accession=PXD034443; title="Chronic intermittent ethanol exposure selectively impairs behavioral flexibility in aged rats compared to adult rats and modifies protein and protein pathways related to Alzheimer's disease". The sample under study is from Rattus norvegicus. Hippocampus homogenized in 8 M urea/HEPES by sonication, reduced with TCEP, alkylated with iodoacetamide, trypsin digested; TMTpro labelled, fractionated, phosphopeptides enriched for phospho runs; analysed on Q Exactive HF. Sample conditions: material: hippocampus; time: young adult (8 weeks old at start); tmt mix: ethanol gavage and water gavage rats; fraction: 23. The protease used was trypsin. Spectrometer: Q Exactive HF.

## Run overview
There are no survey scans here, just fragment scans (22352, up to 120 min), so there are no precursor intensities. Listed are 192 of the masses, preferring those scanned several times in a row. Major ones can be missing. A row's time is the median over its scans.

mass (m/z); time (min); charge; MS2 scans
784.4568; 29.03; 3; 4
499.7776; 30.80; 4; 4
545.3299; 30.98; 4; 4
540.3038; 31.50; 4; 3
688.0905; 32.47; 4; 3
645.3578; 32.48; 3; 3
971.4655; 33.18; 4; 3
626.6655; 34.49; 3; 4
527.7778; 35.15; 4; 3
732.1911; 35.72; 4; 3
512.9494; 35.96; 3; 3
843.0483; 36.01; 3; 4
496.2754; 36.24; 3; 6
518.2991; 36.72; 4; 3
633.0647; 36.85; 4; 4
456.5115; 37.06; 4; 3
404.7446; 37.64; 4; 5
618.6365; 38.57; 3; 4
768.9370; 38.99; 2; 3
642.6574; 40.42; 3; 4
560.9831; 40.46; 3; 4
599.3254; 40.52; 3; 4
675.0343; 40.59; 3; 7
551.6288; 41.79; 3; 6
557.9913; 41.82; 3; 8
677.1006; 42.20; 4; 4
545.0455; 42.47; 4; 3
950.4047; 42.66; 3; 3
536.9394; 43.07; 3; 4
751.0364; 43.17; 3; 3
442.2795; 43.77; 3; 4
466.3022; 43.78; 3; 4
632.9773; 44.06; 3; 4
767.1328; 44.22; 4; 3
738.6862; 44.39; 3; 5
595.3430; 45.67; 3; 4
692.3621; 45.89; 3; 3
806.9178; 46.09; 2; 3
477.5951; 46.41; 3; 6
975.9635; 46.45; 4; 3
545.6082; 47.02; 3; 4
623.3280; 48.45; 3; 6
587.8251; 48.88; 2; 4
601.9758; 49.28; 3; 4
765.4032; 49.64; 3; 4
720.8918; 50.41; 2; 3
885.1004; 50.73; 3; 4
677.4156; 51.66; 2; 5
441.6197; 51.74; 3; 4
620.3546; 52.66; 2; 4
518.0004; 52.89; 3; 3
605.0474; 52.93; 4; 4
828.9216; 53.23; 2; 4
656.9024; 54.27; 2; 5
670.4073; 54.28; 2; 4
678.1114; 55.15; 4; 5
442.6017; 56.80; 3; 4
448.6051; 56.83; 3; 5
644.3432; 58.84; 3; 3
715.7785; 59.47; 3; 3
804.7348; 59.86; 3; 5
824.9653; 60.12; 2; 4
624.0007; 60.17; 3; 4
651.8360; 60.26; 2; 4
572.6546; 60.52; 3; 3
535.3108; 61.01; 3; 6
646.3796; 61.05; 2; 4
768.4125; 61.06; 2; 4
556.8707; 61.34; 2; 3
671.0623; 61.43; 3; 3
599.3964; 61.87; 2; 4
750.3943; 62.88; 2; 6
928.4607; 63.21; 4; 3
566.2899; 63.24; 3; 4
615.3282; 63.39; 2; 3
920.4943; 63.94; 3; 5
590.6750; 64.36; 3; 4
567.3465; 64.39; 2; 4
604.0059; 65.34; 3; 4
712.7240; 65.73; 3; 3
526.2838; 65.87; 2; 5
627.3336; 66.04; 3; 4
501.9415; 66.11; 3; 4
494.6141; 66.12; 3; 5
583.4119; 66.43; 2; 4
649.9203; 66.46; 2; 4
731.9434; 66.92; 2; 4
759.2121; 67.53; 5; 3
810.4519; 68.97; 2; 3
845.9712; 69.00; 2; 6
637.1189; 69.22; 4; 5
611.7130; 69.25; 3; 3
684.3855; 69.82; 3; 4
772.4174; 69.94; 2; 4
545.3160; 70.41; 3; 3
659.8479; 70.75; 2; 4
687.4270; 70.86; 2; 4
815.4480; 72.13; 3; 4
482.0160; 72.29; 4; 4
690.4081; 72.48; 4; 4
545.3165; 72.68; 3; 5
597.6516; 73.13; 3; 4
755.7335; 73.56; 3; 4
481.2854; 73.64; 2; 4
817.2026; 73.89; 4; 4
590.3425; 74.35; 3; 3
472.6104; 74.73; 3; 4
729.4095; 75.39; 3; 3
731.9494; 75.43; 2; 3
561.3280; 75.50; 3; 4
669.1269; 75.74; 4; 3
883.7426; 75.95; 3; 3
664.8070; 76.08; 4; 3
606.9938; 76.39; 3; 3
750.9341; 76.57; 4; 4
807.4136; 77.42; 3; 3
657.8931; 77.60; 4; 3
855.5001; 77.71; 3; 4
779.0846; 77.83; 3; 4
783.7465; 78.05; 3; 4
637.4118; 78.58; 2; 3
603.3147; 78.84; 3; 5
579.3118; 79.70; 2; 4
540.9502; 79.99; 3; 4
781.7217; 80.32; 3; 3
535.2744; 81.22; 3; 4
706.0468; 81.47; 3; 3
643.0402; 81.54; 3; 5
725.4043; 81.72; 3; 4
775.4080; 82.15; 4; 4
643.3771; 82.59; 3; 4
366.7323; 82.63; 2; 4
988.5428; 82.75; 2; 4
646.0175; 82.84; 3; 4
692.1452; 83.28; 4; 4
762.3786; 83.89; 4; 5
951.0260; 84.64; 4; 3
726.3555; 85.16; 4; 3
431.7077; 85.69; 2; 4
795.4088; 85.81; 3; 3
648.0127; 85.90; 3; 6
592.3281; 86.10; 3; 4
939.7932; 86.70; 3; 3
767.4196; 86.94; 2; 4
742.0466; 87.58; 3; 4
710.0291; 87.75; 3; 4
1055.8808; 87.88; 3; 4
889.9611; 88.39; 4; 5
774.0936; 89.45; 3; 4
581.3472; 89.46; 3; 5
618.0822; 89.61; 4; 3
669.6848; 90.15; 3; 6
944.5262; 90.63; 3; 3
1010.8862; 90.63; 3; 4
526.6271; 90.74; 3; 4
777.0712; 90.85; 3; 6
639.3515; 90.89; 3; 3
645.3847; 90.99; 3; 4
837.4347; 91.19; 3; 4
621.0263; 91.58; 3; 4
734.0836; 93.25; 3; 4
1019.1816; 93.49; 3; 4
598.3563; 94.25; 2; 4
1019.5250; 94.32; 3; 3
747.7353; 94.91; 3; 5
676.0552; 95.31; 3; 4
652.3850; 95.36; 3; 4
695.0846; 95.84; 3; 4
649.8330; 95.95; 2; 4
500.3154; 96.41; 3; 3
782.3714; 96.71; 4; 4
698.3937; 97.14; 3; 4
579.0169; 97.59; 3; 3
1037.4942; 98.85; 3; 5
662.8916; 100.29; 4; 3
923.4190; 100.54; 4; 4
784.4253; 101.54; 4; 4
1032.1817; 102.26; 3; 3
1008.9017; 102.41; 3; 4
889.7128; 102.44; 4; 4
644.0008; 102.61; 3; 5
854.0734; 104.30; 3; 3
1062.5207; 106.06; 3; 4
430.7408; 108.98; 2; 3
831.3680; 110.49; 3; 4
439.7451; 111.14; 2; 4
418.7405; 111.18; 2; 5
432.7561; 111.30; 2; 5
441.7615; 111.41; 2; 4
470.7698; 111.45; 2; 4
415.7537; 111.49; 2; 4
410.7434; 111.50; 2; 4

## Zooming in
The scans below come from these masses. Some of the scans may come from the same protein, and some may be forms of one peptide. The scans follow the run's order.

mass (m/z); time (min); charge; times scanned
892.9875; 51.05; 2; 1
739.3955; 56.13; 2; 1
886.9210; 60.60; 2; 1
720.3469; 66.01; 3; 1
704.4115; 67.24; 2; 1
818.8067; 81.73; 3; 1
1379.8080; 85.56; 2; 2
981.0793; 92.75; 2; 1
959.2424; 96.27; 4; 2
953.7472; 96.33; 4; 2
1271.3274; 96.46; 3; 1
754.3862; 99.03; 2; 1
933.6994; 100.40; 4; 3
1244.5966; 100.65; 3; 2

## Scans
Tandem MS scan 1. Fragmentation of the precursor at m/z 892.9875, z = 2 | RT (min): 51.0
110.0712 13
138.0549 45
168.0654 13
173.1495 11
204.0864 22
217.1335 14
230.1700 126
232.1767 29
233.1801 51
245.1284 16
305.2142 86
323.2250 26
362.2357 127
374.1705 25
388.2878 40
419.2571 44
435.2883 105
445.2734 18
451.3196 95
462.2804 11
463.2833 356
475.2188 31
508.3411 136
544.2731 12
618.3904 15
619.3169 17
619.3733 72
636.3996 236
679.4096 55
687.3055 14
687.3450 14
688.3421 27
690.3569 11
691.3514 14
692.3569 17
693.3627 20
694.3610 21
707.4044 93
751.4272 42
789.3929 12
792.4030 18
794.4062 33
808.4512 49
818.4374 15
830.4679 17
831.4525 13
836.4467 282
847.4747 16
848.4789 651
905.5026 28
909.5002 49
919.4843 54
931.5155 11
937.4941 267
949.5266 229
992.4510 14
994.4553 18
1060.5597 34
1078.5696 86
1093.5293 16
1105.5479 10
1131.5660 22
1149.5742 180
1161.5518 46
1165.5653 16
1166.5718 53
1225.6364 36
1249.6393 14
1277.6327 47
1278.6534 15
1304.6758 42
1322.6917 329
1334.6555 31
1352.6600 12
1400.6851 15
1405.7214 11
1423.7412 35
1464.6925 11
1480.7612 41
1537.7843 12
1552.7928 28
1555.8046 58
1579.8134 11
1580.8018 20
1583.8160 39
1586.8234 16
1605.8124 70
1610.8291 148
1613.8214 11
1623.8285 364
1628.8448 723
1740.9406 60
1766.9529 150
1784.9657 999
Peptide: [+304.2071]-GTPFETPDQGK[+304.2071], probability 99%
Peak assignments: 217.1335 internal-PF-CO; 245.1284 internal-PF; 305.2142 intact tag; 362.2357 b1; 374.1705 internal-PFE; 435.2883 a2; 445.2734 b2-H2O; 451.3196 y1; 463.2833 b2; 475.2188 internal-TPFE; 508.3411 y2; 618.3904 y3-H2O; 619.3733 y3-NH3; 636.3996 y3; 679.4096 a4; 707.4044 b4; 751.4272 y4; 808.4512 a5; 818.4374 b5-H2O; 830.4679 y5-H2O; 831.4525 y5-NH3; 836.4467 b5; 848.4789 y5; 909.5002 a6; 919.4843 b6-H2O; 931.5155 y6-H2O; 937.4941 b6; 949.5266 y6; 1060.5597 y7-H2O; 1078.5696 y7; 1131.5660 b8-H2O; 1149.5742 b8; 1225.6364 y8; 1249.6393 a9; 1277.6327 b9; 1304.6758 y9-H2O; 1322.6917 y9; 1334.6555 b10; 1405.7214 y10-H2O; 1423.7412 y10; 1784.9657 prec

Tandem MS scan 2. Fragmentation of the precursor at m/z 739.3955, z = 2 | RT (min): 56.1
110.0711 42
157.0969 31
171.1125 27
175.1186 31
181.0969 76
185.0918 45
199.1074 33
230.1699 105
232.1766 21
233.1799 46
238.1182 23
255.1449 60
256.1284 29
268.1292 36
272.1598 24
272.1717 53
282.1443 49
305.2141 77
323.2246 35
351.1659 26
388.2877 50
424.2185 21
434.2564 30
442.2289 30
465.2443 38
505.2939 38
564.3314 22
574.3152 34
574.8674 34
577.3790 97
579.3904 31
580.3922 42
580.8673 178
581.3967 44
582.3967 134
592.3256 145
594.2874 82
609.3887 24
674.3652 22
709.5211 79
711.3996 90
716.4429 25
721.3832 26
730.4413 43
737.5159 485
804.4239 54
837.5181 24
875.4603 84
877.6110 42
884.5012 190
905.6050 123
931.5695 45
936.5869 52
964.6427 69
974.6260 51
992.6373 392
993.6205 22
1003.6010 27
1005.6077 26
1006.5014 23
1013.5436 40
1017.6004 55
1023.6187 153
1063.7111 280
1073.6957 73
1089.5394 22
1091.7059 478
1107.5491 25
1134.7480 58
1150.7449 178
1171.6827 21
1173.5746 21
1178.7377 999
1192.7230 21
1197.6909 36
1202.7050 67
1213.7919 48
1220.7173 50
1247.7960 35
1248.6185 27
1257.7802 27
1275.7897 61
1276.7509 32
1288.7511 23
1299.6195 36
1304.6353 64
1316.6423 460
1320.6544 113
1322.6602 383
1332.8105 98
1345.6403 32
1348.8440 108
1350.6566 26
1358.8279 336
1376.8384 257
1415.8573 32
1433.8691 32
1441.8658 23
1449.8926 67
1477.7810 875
Peptide: [+304.2071]-C[+57.0215]EPIAMTVPR, probability 90%
Peak assignments: 175.1186 y1; 255.1449 y2-NH3; 272.1717 y2; 305.2141 intact tag; 465.2443 b1; 594.2874 b2; 674.3652 y6; 804.4239 b4; 875.4603 b5; 884.5012 y8; 1006.5014 b6; 1013.5436 y9; 1089.5394 b7-H2O; 1107.5491 b7; 1477.7810 prec

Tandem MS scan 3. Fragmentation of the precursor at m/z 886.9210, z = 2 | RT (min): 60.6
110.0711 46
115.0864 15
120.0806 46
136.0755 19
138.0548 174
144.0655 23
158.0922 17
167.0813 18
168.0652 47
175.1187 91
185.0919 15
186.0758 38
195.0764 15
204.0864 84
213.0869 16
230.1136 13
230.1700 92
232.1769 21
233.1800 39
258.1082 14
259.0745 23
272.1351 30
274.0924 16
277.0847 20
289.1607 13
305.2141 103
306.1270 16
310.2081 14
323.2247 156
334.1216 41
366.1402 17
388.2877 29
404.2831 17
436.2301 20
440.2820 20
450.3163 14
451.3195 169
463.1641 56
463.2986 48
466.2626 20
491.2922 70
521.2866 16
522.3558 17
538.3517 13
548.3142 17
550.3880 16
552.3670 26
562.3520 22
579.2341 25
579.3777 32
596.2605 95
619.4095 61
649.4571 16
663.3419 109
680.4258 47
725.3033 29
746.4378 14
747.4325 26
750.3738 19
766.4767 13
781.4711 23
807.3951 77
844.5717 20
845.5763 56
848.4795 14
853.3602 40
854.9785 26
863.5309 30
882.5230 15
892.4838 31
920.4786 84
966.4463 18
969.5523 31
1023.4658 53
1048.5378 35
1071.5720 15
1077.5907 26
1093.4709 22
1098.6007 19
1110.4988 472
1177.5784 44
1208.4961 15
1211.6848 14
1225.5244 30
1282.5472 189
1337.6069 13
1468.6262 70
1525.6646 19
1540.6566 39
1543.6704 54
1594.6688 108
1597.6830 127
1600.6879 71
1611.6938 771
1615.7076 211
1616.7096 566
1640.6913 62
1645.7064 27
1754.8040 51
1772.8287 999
Peptide: [+304.2071]-WGDSGIQEC[+57.0215]FNR, probability 99%
Peak assignments: 120.0806 imm. F; 158.0922 y1-NH3; 175.1187 y1; 272.1351 y2-NH3; 289.1607 y2; 305.2141 intact tag; 436.2301 y3; 463.2986 a1; 491.2922 b1; 548.3142 b2; 579.2341 y4-NH3; 596.2605 y4; 663.3419 b3; 725.3033 y5; 750.3738 b4; 807.3951 b5; 853.3602 y6; 892.4838 a6; 920.4786 b6; 966.4463 y7; 1023.4658 y8; 1048.5378 b7; 1093.4709 y9-NH3; 1110.4988 y9; 1177.5784 b8; 1208.4961 y10-NH3; 1225.5244 y10; 1282.5472 y11; 1337.6069 b9; 1772.8287 prec

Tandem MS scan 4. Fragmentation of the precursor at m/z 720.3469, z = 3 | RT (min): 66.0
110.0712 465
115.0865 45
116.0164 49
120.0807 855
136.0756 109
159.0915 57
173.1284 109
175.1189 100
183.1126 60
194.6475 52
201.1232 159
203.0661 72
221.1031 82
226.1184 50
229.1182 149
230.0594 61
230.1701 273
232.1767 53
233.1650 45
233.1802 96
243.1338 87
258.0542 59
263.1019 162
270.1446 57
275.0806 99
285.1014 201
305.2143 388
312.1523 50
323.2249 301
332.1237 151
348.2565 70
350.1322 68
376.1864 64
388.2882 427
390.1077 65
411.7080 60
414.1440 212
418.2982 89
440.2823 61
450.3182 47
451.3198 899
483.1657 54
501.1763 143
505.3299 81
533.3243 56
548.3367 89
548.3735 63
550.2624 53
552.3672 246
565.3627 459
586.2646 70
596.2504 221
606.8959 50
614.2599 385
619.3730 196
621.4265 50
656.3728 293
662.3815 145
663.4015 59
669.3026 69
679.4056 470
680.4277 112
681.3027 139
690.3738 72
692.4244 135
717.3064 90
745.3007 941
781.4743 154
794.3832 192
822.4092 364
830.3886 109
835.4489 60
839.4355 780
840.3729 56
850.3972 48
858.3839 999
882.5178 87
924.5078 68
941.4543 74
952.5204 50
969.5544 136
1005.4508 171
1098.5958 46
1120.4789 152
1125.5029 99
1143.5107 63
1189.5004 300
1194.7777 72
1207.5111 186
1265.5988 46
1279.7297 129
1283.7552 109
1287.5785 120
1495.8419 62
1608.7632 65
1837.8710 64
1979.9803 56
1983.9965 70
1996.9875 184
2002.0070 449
Peptide: M[+15.9949]HESLMLFDSIC[+57.0215]NNK[+304.2071], probability 95%; MH[+15.9949]ESLMLFDSIC[+57.0215]NNK[+304.2071], probability 5%
The site of the modification is ambiguous.
Peak assignments for the first candidate: 110.0712 imm. H; 120.0807 imm. F; 173.1284 internal-SL-CO; 183.1126 internal-SL-H2O; 201.1232 internal-SL; 203.0661 internal-DS; 221.1031 b2-CH4SO; 263.1019 internal-FD; 275.0806 internal-C[+57.0215]N; 285.1014 b2; 305.2143 intact tag; 332.1237 internal-FDS-H2O; 350.1322 internal-FDS; 376.1864 internal-LFD; 411.7080 y4-NH3++; 414.1440 b3; 451.3198 y1; 483.1657 b4-H2O; 501.1763 b4; 548.3367 y2-NH3; 550.2624 b5-CH4SO; 565.3627 y2; 586.2646 a5; 596.2504 b5-H2O; 614.2599 b5; 662.3815 y3-NH3; 679.4056 y3; 681.3027 b6-CH4SO; 717.3064 a6; 745.3007 b6; 794.3832 b7-CH4SO; 822.4092 y4-NH3; 830.3886 a7; 839.4355 y4; 840.3729 b7-H2O; 858.3839 b7; 941.4543 b8-CH4SO; 952.5204 y5; 1005.4508 b8; 1120.4789 b9; 1143.5107 b10-CH4SO; 1189.5004 b10-H2O; 1207.5111 b10

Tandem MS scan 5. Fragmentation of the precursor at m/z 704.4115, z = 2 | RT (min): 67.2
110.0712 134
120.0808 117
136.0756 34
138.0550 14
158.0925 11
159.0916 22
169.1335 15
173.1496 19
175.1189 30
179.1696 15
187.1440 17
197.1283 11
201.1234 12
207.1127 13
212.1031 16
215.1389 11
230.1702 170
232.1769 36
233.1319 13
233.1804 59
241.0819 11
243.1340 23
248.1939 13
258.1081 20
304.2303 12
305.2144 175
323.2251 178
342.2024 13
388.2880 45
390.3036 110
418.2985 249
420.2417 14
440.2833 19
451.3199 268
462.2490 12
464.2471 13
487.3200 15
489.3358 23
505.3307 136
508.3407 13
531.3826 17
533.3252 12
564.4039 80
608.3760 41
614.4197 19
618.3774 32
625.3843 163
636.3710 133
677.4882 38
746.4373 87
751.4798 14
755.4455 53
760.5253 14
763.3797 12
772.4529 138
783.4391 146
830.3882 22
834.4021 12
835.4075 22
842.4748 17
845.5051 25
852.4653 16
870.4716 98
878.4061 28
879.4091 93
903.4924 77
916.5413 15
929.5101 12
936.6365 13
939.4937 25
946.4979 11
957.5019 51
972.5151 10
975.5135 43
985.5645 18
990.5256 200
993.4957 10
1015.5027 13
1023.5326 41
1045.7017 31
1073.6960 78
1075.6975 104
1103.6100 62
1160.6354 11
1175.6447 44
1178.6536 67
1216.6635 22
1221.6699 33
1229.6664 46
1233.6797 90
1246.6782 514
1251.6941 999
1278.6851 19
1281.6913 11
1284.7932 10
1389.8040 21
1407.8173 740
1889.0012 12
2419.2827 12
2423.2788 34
Peptide: [+304.2071]-LSMFSSK[+304.2071], probability 99%
Peak assignments: 120.0808 imm. F; 305.2144 intact tag; 390.3036 a1; 418.2985 b1; 451.3199 y1; 487.3200 b2-H2O; 505.3307 b2; 608.3760 a3; 625.3843 y3; 636.3710 b3; 755.4455 a4; 772.4529 y4; 783.4391 b4; 842.4748 a5; 852.4653 b5-H2O; 870.4716 b5; 903.4924 y5; 929.5101 a6; 939.4937 b6-H2O; 957.5019 b6; 972.5151 y6-H2O; 990.5256 y6; 1407.8173 prec

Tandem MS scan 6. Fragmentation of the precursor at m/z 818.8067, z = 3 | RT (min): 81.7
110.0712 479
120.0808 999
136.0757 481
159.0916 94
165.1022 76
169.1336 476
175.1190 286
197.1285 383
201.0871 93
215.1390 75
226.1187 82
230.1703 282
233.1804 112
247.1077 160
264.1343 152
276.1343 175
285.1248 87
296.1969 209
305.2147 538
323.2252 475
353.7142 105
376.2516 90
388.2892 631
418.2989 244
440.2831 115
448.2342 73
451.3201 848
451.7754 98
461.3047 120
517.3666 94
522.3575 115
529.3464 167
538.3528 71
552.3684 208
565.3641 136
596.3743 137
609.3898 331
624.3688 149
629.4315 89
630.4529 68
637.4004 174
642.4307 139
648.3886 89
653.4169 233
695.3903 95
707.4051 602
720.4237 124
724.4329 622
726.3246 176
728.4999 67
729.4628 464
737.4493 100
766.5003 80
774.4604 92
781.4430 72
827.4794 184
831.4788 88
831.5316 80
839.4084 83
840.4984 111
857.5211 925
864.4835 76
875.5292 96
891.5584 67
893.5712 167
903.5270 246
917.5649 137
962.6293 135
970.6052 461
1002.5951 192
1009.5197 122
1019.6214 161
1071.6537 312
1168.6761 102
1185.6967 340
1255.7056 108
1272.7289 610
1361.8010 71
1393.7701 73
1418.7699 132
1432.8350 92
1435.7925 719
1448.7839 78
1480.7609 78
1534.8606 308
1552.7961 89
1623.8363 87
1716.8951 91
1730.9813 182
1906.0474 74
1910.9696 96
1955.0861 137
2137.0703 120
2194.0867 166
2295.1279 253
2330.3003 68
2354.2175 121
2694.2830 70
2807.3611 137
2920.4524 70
Peptide: QYK[+304.2071]PVVYSNTIQSLAAIVR, probability 99%
Peak assignments: 136.0757 imm. Y; 175.1190 y1; 264.1343 a2; 296.1969 internal-PVV; 305.2147 intact tag; 353.7142 b3-H2O++; 451.7754 b5-H2O++; 529.3464 y5; 629.4315 internal-K[+304.2071]PV; 642.4307 y6; 707.4051 b3-NH3; 724.4329 b3; 728.4999 internal-K[+304.2071]PVV; 729.4628 y7; 840.4984 y8-NH3; 857.5211 y8; 903.5270 b5-NH3; 970.6052 y9; 1002.5951 b6-NH3; 1019.6214 b6; 1071.6537 y10; 1168.6761 y11-NH3; 1185.6967 y11; 1255.7056 y12-NH3; 1272.7289 y12; 1418.7699 y13-NH3; 1435.7925 y13; 1534.8606 y14; 1730.9813 y16

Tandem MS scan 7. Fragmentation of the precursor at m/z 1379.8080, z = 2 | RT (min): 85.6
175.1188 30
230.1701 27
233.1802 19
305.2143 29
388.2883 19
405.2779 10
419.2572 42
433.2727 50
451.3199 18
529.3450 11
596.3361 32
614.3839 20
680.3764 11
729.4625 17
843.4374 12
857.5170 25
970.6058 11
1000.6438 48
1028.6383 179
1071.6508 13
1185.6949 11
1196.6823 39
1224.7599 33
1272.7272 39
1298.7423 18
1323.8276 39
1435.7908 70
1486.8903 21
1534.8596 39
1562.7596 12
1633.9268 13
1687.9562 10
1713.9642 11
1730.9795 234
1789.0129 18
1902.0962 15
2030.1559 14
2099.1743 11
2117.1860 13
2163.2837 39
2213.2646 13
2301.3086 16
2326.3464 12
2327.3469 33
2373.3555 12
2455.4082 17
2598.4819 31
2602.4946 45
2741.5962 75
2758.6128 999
Compared with scan 6, this peptide measures about 304.20 Da heavier. Recurring here: scan 6's y8, y9, y10, y11, y12, y13, y14 and y16. Moved by the same mass: scan 6's b3 to 1028.6383, b6 to 1323.8276.
Peptide: [+304.2071]-QYK[+304.2071]PVVYSNTIQSLAAIVR, probability 99%
Peak assignments: 175.1188 y1; 305.2143 intact tag; 405.2779 a1; 433.2727 b1; 529.3450 y5; 596.3361 b2; 729.4625 y7; 857.5170 y8; 970.6058 y9; 1000.6438 a3; 1028.6383 b3; 1071.6508 y10; 1185.6949 y11; 1224.7599 b5; 1272.7272 y12; 1323.8276 b6; 1435.7908 y13; 1486.8903 b7; 1534.8596 y14; 1633.9268 y15; 1687.9562 b9; 1713.9642 y16-NH3; 1730.9795 y16; 1789.0129 b10; 1902.0962 b11; 2030.1559 b12; 2099.1743 b13-H2O; 2117.1860 b13; 2163.2837 y17; 2213.2646 b14-NH3; 2301.3086 b15; 2326.3464 y18; 2758.6128 prec

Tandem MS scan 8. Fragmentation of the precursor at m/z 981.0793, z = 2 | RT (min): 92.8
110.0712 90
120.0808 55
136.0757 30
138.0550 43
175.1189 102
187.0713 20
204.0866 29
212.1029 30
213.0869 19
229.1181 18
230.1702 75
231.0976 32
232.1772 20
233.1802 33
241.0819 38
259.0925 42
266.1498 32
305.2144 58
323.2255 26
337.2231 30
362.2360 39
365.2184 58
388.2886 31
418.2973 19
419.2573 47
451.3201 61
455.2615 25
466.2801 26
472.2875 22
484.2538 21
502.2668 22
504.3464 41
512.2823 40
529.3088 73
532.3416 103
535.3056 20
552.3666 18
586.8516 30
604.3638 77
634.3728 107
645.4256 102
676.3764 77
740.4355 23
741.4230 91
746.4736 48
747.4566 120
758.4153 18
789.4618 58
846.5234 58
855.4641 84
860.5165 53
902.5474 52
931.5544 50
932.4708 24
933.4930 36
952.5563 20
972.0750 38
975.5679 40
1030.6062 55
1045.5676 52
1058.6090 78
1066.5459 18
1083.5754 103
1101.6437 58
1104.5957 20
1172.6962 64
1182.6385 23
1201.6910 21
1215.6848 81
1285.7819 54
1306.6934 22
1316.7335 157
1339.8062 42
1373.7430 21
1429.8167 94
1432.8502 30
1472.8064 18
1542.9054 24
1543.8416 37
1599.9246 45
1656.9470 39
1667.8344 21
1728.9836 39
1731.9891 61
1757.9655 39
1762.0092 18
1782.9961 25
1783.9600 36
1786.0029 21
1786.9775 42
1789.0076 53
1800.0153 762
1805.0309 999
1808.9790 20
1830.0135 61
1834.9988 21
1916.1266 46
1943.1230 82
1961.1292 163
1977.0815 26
Peptide: [+304.2071]-GGLLTNAQLLFGPTVR, probability 99%
Peak assignments: 120.0808 imm. F; 175.1189 y1; 305.2144 intact tag; 362.2360 b1; 419.2573 b2; 455.2615 y4-NH3; 472.2875 y4; 504.3464 a3; 512.2823 y5-NH3; 529.3088 y5; 532.3416 b3; 645.4256 b4; 676.3764 y6; 746.4736 b5; 789.4618 y7; 860.5165 b6; 902.5474 y8; 931.5544 b7; 972.0750 prec-H2O++; 1030.6062 y9; 1101.6437 y10; 1172.6962 b9; 1215.6848 y11; 1285.7819 b10; 1316.7335 y12; 1429.8167 y13; 1432.8502 b11; 1542.9054 y14; 1599.9246 y15

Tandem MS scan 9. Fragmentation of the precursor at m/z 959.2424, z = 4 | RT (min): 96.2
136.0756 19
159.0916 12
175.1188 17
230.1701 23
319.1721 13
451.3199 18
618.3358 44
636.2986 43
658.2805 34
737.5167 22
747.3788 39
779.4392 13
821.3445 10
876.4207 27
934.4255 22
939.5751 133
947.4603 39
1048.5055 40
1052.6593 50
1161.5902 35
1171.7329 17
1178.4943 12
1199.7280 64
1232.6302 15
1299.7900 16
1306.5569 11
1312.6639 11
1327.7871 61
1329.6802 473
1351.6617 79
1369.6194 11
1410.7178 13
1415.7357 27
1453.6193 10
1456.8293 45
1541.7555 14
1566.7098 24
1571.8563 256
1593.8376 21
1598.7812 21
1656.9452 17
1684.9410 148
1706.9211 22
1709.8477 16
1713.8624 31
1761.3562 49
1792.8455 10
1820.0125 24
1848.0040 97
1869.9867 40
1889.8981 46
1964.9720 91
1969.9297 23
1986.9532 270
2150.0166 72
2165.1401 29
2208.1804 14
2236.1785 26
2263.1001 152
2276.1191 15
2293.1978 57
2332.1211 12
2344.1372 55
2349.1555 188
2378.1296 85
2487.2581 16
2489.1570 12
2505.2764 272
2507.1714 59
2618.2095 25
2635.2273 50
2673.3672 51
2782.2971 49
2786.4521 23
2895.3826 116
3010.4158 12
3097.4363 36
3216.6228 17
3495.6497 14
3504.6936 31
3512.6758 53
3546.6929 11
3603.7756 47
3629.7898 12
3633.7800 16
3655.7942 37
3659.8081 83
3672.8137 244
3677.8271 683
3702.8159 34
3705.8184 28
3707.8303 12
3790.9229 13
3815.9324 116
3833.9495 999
Peptide: none found

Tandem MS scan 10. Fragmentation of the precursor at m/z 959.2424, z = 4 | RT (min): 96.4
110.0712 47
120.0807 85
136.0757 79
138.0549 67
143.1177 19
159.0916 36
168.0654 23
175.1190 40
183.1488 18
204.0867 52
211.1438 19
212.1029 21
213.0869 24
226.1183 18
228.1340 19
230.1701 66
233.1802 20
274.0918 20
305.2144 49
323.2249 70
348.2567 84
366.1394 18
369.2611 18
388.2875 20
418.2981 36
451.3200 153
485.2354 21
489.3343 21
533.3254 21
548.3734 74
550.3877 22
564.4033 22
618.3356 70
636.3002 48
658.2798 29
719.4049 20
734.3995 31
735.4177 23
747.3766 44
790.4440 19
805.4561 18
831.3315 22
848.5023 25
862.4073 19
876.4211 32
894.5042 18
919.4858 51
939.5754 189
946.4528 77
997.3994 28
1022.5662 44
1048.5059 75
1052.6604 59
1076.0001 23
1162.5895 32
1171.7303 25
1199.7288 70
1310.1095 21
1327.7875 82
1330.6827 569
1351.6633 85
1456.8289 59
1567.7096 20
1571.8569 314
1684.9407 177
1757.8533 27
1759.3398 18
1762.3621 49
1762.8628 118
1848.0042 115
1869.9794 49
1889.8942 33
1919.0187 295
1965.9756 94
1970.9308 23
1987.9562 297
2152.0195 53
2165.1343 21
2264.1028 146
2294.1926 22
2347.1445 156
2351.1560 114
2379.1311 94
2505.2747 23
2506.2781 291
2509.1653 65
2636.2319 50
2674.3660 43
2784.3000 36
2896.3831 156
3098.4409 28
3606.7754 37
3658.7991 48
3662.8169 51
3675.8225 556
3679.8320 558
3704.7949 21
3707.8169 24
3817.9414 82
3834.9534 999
Peptide: [+304.2071]-K[+304.2071]SDLFQEDLYPPTAGPDPALTAEEWLSGR + a sodium ion in place of a proton (+21.982 Da) (site open), probability 90%
Peak assignments: 120.0807 imm. F; 136.0757 imm. Y; 159.0916 imm. W; 175.1190 y1; 305.2144 intact tag; 369.2611 b1++; 618.3356 y5; 747.3766 y6; 876.4211 y7; 939.5754 b3; 1048.5059 y9; 1052.6604 b4; 1171.7303 a5; 1199.7288 b5; 1327.7875 b6; 1456.8289 b7; 1571.8569 b8; 1684.9407 b9; 1848.0042 b10; 1889.8942 y18; 2505.2747 b17

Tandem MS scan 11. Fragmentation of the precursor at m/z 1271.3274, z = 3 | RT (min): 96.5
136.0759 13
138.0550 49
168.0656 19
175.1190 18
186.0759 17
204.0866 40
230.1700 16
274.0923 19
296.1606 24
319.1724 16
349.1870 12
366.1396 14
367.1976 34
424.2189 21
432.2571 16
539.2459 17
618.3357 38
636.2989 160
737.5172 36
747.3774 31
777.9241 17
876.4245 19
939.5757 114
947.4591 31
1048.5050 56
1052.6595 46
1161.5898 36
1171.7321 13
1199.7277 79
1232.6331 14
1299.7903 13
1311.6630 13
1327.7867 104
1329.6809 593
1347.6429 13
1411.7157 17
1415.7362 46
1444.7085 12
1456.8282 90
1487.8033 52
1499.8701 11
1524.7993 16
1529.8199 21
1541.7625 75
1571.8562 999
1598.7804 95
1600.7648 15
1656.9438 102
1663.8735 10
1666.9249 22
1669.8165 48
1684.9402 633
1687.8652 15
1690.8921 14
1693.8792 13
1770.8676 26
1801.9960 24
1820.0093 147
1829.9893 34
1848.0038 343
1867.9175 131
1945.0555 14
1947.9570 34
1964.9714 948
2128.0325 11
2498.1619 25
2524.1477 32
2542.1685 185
Compared with scan 10, this peptide measures about 21.98 Da lighter. Shared peaks include that scan's b8, b9, b10, y1, y5, y6, y7 and y9. Shifted by that mass: that scan's y18 to 1867.9175.
Peptide: [+304.2071]-K[+304.2071]SDLFQEDLYPPTAGPDPALTAEEWLSGR, probability 99%
Peak assignments: 136.0759 imm. Y; 175.1190 y1; 296.1606 internal-PPT; 319.1724 y3; 367.1976 internal-PPTA; 424.2189 internal-PPTAG; 432.2571 y4; 539.2459 internal-PTAGPD; 618.3357 y5; 737.5172 b1; 747.3774 y6; 777.9241 b8-NH3++; 876.4245 y7; 939.5757 b3; 947.4591 y8; 1048.5050 y9; 1052.6595 b4; 1161.5898 y10; 1171.7321 a5; 1199.7277 b5; 1232.6331 y11; 1299.7903 a6; 1311.6630 y12-H2O; 1327.7867 b6; 1329.6809 y12; 1444.7085 y13; 1456.8282 b7; 1524.7993 b23-NH3++; 1541.7625 y14; 1571.8562 b8; 1598.7804 y15; 1656.9438 a9; 1666.9249 b9-H2O; 1669.8165 y16; 1684.9402 b9; 1770.8676 y17; 1820.0093 a10; 1829.9893 b10-H2O; 1848.0038 b10; 1867.9175 y18; 1945.0555 b11; 1947.9570 y19-NH3; 1964.9714 y19; 2128.0325 y20

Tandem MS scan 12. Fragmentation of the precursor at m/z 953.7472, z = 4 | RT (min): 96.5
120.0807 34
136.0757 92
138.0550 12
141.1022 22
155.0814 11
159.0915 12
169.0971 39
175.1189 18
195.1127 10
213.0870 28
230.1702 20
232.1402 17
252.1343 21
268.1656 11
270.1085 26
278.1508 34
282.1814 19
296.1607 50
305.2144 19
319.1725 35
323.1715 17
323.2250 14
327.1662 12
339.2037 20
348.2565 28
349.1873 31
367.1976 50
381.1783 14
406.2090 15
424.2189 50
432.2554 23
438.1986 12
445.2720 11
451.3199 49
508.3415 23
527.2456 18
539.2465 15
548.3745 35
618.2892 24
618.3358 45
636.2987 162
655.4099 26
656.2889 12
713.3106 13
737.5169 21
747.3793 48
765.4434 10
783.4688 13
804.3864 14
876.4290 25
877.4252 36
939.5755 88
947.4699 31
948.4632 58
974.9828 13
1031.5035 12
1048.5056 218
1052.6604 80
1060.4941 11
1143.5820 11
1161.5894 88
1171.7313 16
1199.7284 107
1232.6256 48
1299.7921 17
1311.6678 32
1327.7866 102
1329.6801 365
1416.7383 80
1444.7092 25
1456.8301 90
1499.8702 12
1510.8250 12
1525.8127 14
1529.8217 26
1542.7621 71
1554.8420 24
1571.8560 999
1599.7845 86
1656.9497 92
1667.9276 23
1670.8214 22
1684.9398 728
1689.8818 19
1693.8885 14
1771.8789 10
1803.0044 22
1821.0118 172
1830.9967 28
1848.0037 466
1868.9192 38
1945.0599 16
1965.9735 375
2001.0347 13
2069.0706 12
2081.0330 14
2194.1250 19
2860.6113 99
The same neutral mass as scan 11, at another charge and at about the same time. Shared peaks include scan 11's y5, y6, y7, y9, y10, y11, y12 and y13.
Peptide: [+304.2071]-K[+304.2071]SDLFQEDLYPPTAGPDPALTAEEWLSGR, probability 99%
Peak assignments: 120.0807 imm. F; 136.0757 imm. Y; 141.1022 internal-PA-CO; 155.0814 internal-GP; 159.0915 imm. W; 169.0971 internal-PA; 175.1189 y1; 195.1127 internal-PP; 213.0870 internal-PD; 232.1402 y2; 270.1085 internal-GPD; 278.1508 internal-PPT-H2O; 282.1814 internal-PAL; 296.1607 internal-PPT; 305.2144 intact tag; 319.1725 y3; 327.1662 internal-PTAG; 367.1976 internal-PPTA; 381.1783 internal-PDPA; 424.2189 internal-PPTAG; 432.2554 y4; 539.2465 internal-PTAGPD; 618.3358 y5; 737.5169 b1; 747.3793 y6; 876.4290 y7; 877.4252 y17-NH3++; 939.5755 b3; 1048.5056 y9; 1052.6604 b4; 1143.5820 y10-H2O; 1161.5894 y10; 1171.7313 a5; 1199.7284 b5; 1232.6256 y11; 1299.7921 a6; 1311.6678 y12-H2O; 1327.7866 b6; 1329.6801 y12; 1444.7092 y13; 1456.8301 b7; 1554.8420 b8-NH3; 1571.8560 b8; 1656.9497 a9; 1667.9276 b9-NH3; 1684.9398 b9; 1848.0037 b10; 1945.0599 b11

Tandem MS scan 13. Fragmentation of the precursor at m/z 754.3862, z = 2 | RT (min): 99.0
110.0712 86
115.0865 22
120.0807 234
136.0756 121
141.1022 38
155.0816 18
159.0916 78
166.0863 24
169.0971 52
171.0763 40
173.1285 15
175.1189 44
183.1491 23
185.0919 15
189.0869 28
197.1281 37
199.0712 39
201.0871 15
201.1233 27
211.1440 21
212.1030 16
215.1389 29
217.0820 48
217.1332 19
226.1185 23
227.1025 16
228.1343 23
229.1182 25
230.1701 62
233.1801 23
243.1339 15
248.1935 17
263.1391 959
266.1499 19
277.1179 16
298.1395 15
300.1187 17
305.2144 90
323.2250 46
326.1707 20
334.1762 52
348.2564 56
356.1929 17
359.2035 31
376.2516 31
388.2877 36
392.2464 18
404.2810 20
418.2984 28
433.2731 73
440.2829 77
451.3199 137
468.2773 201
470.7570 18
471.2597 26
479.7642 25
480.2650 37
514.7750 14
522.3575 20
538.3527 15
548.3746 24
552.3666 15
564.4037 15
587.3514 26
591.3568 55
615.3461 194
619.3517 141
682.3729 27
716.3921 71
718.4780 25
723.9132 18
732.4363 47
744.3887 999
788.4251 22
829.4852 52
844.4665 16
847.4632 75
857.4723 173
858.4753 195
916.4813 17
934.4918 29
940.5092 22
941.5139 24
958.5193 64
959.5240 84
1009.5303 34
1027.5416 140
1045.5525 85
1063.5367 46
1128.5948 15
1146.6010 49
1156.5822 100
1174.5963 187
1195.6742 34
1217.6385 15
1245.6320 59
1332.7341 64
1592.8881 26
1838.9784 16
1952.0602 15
Peptide: [+304.2071]-YFEITSEAPF, probability 99%
Peak assignments: 120.0807 imm. F; 136.0756 imm. Y; 141.1022 internal-AP-CO; 166.0863 y1; 169.0971 internal-AP; 171.0763 internal-TS-H2O; 189.0869 internal-TS; 197.1281 internal-IT-H2O; 199.0712 internal-SE-H2O; 201.0871 internal-EA; 215.1389 internal-IT; 217.0820 internal-SE; 243.1339 internal-EI; 263.1391 y2; 277.1179 internal-FE; 298.1395 internal-EAP; 305.2144 intact tag; 334.1762 y3; 440.2829 a1; 468.2773 b1; 587.3514 a2; 615.3461 b2; 716.3921 a3; 744.3887 b3; 857.4723 b4; 940.5092 b5-H2O; 941.5139 b5-H2O 13C; 958.5193 b5; 1027.5416 b6-H2O; 1045.5525 b6; 1146.6010 a7; 1156.5822 b7-H2O; 1174.5963 b7; 1217.6385 a8; 1245.6320 b8

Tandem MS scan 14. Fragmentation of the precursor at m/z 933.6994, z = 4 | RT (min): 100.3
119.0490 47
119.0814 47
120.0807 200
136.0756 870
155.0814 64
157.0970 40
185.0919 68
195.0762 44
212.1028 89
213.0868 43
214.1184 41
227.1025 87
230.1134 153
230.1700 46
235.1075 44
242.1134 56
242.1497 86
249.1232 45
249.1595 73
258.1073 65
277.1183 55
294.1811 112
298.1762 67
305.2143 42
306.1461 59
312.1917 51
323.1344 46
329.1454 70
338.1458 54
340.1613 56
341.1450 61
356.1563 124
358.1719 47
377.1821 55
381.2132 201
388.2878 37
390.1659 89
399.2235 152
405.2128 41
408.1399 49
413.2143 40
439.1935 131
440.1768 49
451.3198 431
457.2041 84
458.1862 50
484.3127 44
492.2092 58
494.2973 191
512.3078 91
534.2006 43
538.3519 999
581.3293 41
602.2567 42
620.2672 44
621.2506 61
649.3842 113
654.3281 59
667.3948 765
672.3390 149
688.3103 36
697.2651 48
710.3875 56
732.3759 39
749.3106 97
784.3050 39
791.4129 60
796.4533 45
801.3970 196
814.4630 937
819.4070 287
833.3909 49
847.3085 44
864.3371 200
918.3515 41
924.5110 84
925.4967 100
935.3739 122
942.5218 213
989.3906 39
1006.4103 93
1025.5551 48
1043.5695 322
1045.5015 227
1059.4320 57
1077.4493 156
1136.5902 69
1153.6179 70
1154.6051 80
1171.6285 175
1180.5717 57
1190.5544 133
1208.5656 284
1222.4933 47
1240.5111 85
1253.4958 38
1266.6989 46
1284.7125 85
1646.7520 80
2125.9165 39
Peptide: SPLTIC[+57.0215]FPEYPGSNTYEDAAAYIQTQFESK[+304.2071], probability 99%
Peak assignments: 120.0807 imm. F; 136.0756 imm. Y; 155.0814 internal-PG; 157.0970 a2; 185.0919 b2; 212.1028 internal-QT-H2O; 214.1184 internal-AAA; 227.1025 internal-PE; 230.1134 internal-QT; 235.1075 internal-AY; 242.1134 internal-PGS; 242.1497 internal-IQ; 249.1232 internal-FE-CO; 258.1073 internal-DAA; 277.1183 internal-FE; 294.1811 internal-PLT-H2O; 298.1762 b3; 305.2143 intact tag; 306.1461 internal-AAY; 312.1917 internal-PLT; 329.1454 internal-DAAA; 340.1613 internal-QTQ-H2O; 356.1563 internal-PGSN; 358.1719 internal-QTQ; 377.1821 internal-TQF; 381.2132 b4-H2O; 390.1659 internal-PEY; 399.2235 b4; 405.2128 internal-YIQ; 408.1399 internal-YED; 451.3198 y1; 457.2041 internal-PGSNT; 484.3127 a5; 492.2092 internal-QFES; 494.2973 b5-H2O; 512.3078 b5; 534.2006 internal-C[+57.0215]FPE; 538.3519 y2; 620.2672 internal-PGSNTY; 649.3842 y3-H2O; 654.3281 b6-H2O; 667.3948 y3; 672.3390 b6; 732.3759 internal-PLTIC[+57.0215]F; 791.4129 a7; 796.4533 y4-H2O; 801.3970 b7-H2O; 814.4630 y4; 819.4070 b7; 924.5110 y5-H2O; 925.4967 y5-NH3; 942.5218 y5; 1025.5551 y6-H2O; 1043.5695 y6; 1045.5015 b9; 1153.6179 y7-H2O; 1154.6051 y7-NH3; 1171.6285 y7; 1180.5717 a10; 1190.5544 b10-H2O; 1208.5656 b10; 1266.6989 y8-H2O; 1284.7125 y8; 1646.7520 b15-H2O; 2125.9165 b19-NH3

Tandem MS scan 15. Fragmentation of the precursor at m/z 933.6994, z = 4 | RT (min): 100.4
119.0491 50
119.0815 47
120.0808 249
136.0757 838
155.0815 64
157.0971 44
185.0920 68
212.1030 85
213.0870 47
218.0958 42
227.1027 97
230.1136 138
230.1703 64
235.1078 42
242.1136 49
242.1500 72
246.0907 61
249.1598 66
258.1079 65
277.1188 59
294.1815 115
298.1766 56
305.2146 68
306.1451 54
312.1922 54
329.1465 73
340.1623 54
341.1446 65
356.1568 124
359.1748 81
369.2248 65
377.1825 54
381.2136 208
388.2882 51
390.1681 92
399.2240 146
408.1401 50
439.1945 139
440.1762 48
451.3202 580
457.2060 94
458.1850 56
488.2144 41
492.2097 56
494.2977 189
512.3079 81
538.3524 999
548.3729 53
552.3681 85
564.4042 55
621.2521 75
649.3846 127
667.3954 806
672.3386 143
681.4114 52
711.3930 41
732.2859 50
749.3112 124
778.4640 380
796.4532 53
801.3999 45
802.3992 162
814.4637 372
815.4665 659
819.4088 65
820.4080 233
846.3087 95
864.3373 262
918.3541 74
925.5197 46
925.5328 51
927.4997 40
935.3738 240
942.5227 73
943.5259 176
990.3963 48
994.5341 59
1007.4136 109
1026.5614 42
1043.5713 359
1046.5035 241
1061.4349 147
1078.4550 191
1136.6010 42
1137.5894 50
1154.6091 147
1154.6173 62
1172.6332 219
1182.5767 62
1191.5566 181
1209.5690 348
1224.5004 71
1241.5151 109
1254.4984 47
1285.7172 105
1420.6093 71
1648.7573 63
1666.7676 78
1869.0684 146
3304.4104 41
The same precursor as scan 14 and at about the same time. Recurring here: scan 14's b6, b7, y1, y2, y3, y4, y5 and y6.
Peptide: SPLTIC[+57.0215]FPEYPGSNTYEDAAAYIQTQFESK[+304.2071], probability 90%
Peak assignments: 120.0808 imm. F; 136.0757 imm. Y; 155.0815 internal-PG; 157.0971 a2; 185.0920 b2; 212.1030 internal-QT-H2O; 227.1027 internal-PE; 230.1136 internal-QT; 235.1078 internal-AY; 242.1136 internal-PGS; 242.1500 internal-IQ; 258.1079 internal-DAA; 277.1188 internal-FE; 294.1815 internal-PLT-H2O; 298.1766 b3; 305.2146 intact tag; 306.1451 internal-AAY; 312.1922 internal-PLT; 329.1465 internal-DAAA; 356.1568 internal-PGSN; 359.1748 internal-TQF-H2O; 377.1825 internal-TQF; 381.2136 b4-H2O; 390.1681 internal-PEY; 399.2240 b4; 408.1401 internal-YED; 451.3202 y1; 457.2060 internal-PGSNT; 492.2097 internal-QFES; 494.2977 b5-H2O; 512.3079 b5; 538.3524 y2; 649.3846 y3-H2O; 667.3954 y3; 672.3386 b6; 796.4532 y4-H2O; 801.3999 b7-H2O; 814.4637 y4; 819.4088 b7; 942.5227 y5; 1043.5713 y6; 1154.6091 y7-NH3

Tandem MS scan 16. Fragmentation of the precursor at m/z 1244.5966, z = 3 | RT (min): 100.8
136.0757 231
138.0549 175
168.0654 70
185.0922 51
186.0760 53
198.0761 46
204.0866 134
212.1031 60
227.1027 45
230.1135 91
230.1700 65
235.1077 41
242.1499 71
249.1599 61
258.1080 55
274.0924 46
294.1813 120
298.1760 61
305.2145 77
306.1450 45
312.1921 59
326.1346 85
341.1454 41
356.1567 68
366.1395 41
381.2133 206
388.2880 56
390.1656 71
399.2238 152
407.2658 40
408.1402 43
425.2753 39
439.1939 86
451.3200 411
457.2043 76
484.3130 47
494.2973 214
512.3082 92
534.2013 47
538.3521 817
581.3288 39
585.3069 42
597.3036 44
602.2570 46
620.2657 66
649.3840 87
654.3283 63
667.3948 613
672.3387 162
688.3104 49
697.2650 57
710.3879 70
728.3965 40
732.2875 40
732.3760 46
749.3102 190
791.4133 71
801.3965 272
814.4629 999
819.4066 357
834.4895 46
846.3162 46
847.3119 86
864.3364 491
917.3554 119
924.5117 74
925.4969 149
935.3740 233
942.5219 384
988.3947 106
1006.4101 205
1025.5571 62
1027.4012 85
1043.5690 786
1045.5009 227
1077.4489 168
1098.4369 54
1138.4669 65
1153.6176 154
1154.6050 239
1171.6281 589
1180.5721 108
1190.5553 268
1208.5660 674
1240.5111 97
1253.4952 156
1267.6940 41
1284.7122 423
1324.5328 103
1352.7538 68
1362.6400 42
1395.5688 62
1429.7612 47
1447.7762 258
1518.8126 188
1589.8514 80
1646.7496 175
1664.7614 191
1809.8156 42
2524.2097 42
The same neutral mass as scan 14, in a different charge state and at about the same time. Recurring here: scan 14's y1, y2, y3, y4, y5, y6, y7 and y8.
Peptide: SPLTIC[+57.0215]FPEYPGSNTYEDAAAYIQTQFESK[+304.2071], probability 99%
Peak assignments: 136.0757 imm. Y; 185.0922 b2; 212.1031 internal-QT-H2O; 227.1027 internal-PE; 230.1135 internal-QT; 235.1077 internal-AY; 242.1499 internal-IQ; 258.1080 internal-DAA; 294.1813 internal-PLT-H2O; 298.1760 b3; 305.2145 intact tag; 306.1450 internal-AAY; 312.1921 internal-PLT; 356.1567 internal-PGSN; 381.2133 b4-H2O; 390.1656 internal-PEY; 399.2238 b4; 408.1402 internal-YED; 425.2753 internal-PLTI; 451.3200 y1; 457.2043 internal-PGSNT; 484.3130 a5; 494.2973 b5-H2O; 512.3082 b5; 534.2013 internal-C[+57.0215]FPE; 538.3521 y2; 585.3069 internal-PLTIC[+57.0215]; 620.2657 internal-PGSNTY; 649.3840 y3-H2O; 654.3283 b6-H2O; 667.3948 y3; 672.3387 b6; 732.3760 internal-PLTIC[+57.0215]F; 791.4133 a7; 801.3965 b7-H2O; 814.4629 y4; 819.4066 b7; 924.5117 y5-H2O; 925.4969 y5-NH3; 942.5219 y5; 1025.5571 y6-H2O; 1043.5690 y6; 1045.5009 b9; 1153.6176 y7-H2O; 1154.6050 y7-NH3; 1171.6281 y7; 1180.5721 a10; 1190.5553 b10-H2O; 1208.5660 b10; 1267.6940 y8-NH3; 1284.7122 y8; 1362.6400 b12; 1429.7612 y9-H2O; 1447.7762 y9; 1518.8126 y10; 1589.8514 y11; 1646.7496 b15-H2O; 1664.7614 b15; 1809.8156 b16-H2O; 2524.2097 y20

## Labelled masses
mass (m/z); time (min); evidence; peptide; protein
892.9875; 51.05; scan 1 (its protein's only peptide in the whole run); [+304.2071]-GTPFETPDQGK[+304.2071]; Ormdl3 (rests on one peptide)
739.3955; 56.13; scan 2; [+304.2071]-C[+57.0215]EPIAMTVPR; Coro1a
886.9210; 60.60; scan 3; [+304.2071]-WGDSGIQEC[+57.0215]FNR; Gnao1
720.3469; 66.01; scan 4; M[+15.9949]HESLMLFDSIC[+57.0215]NNK[+304.2071] (site uncertain); Gnao1
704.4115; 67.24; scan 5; [+304.2071]-LSMFSSK[+304.2071]; Coro1a
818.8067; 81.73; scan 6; QYK[+304.2071]PVVYSNTIQSLAAIVR; Gnao1
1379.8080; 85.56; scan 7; [+304.2071]-QYK[+304.2071]PVVYSNTIQSLAAIVR; Gnao1
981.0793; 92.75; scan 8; [+304.2071]-GGLLTNAQLLFGPTVR; Mrps2
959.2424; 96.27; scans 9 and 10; [+304.2071]-K[+304.2071]SDLFQEDLYPPTAGPDPALTAEEWLSGR + a sodium ion in place of a proton (+21.982 Da) (site open); Coro1a
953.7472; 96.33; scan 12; [+304.2071]-K[+304.2071]SDLFQEDLYPPTAGPDPALTAEEWLSGR; Coro1a
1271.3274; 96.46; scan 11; [+304.2071]-K[+304.2071]SDLFQEDLYPPTAGPDPALTAEEWLSGR; Coro1a
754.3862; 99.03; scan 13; [+304.2071]-YFEITSEAPF; Coro1a
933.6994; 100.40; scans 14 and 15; SPLTIC[+57.0215]FPEYPGSNTYEDAAAYIQTQFESK[+304.2071]; Gnao1
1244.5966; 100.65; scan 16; SPLTIC[+57.0215]FPEYPGSNTYEDAAAYIQTQFESK[+304.2071]; Gnao1

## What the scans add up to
- Scans 2, 5, 10, 11, 12 and 13: 4 peptides of Coronin-1A (Coro1a, Q91ZN1). These scans cover residues 294-303, 307-313 and 345-383 of its 461 residues.
- Scans 3, 4, 6, 7, 14, 15 and 16: 4 peptides of Guanine nucleotide-binding protein G(o) subunit alpha (Gnao1, P59215). These scans cover residues 68-86, 132-143, 244-258 and 282-311 of its 354 residues.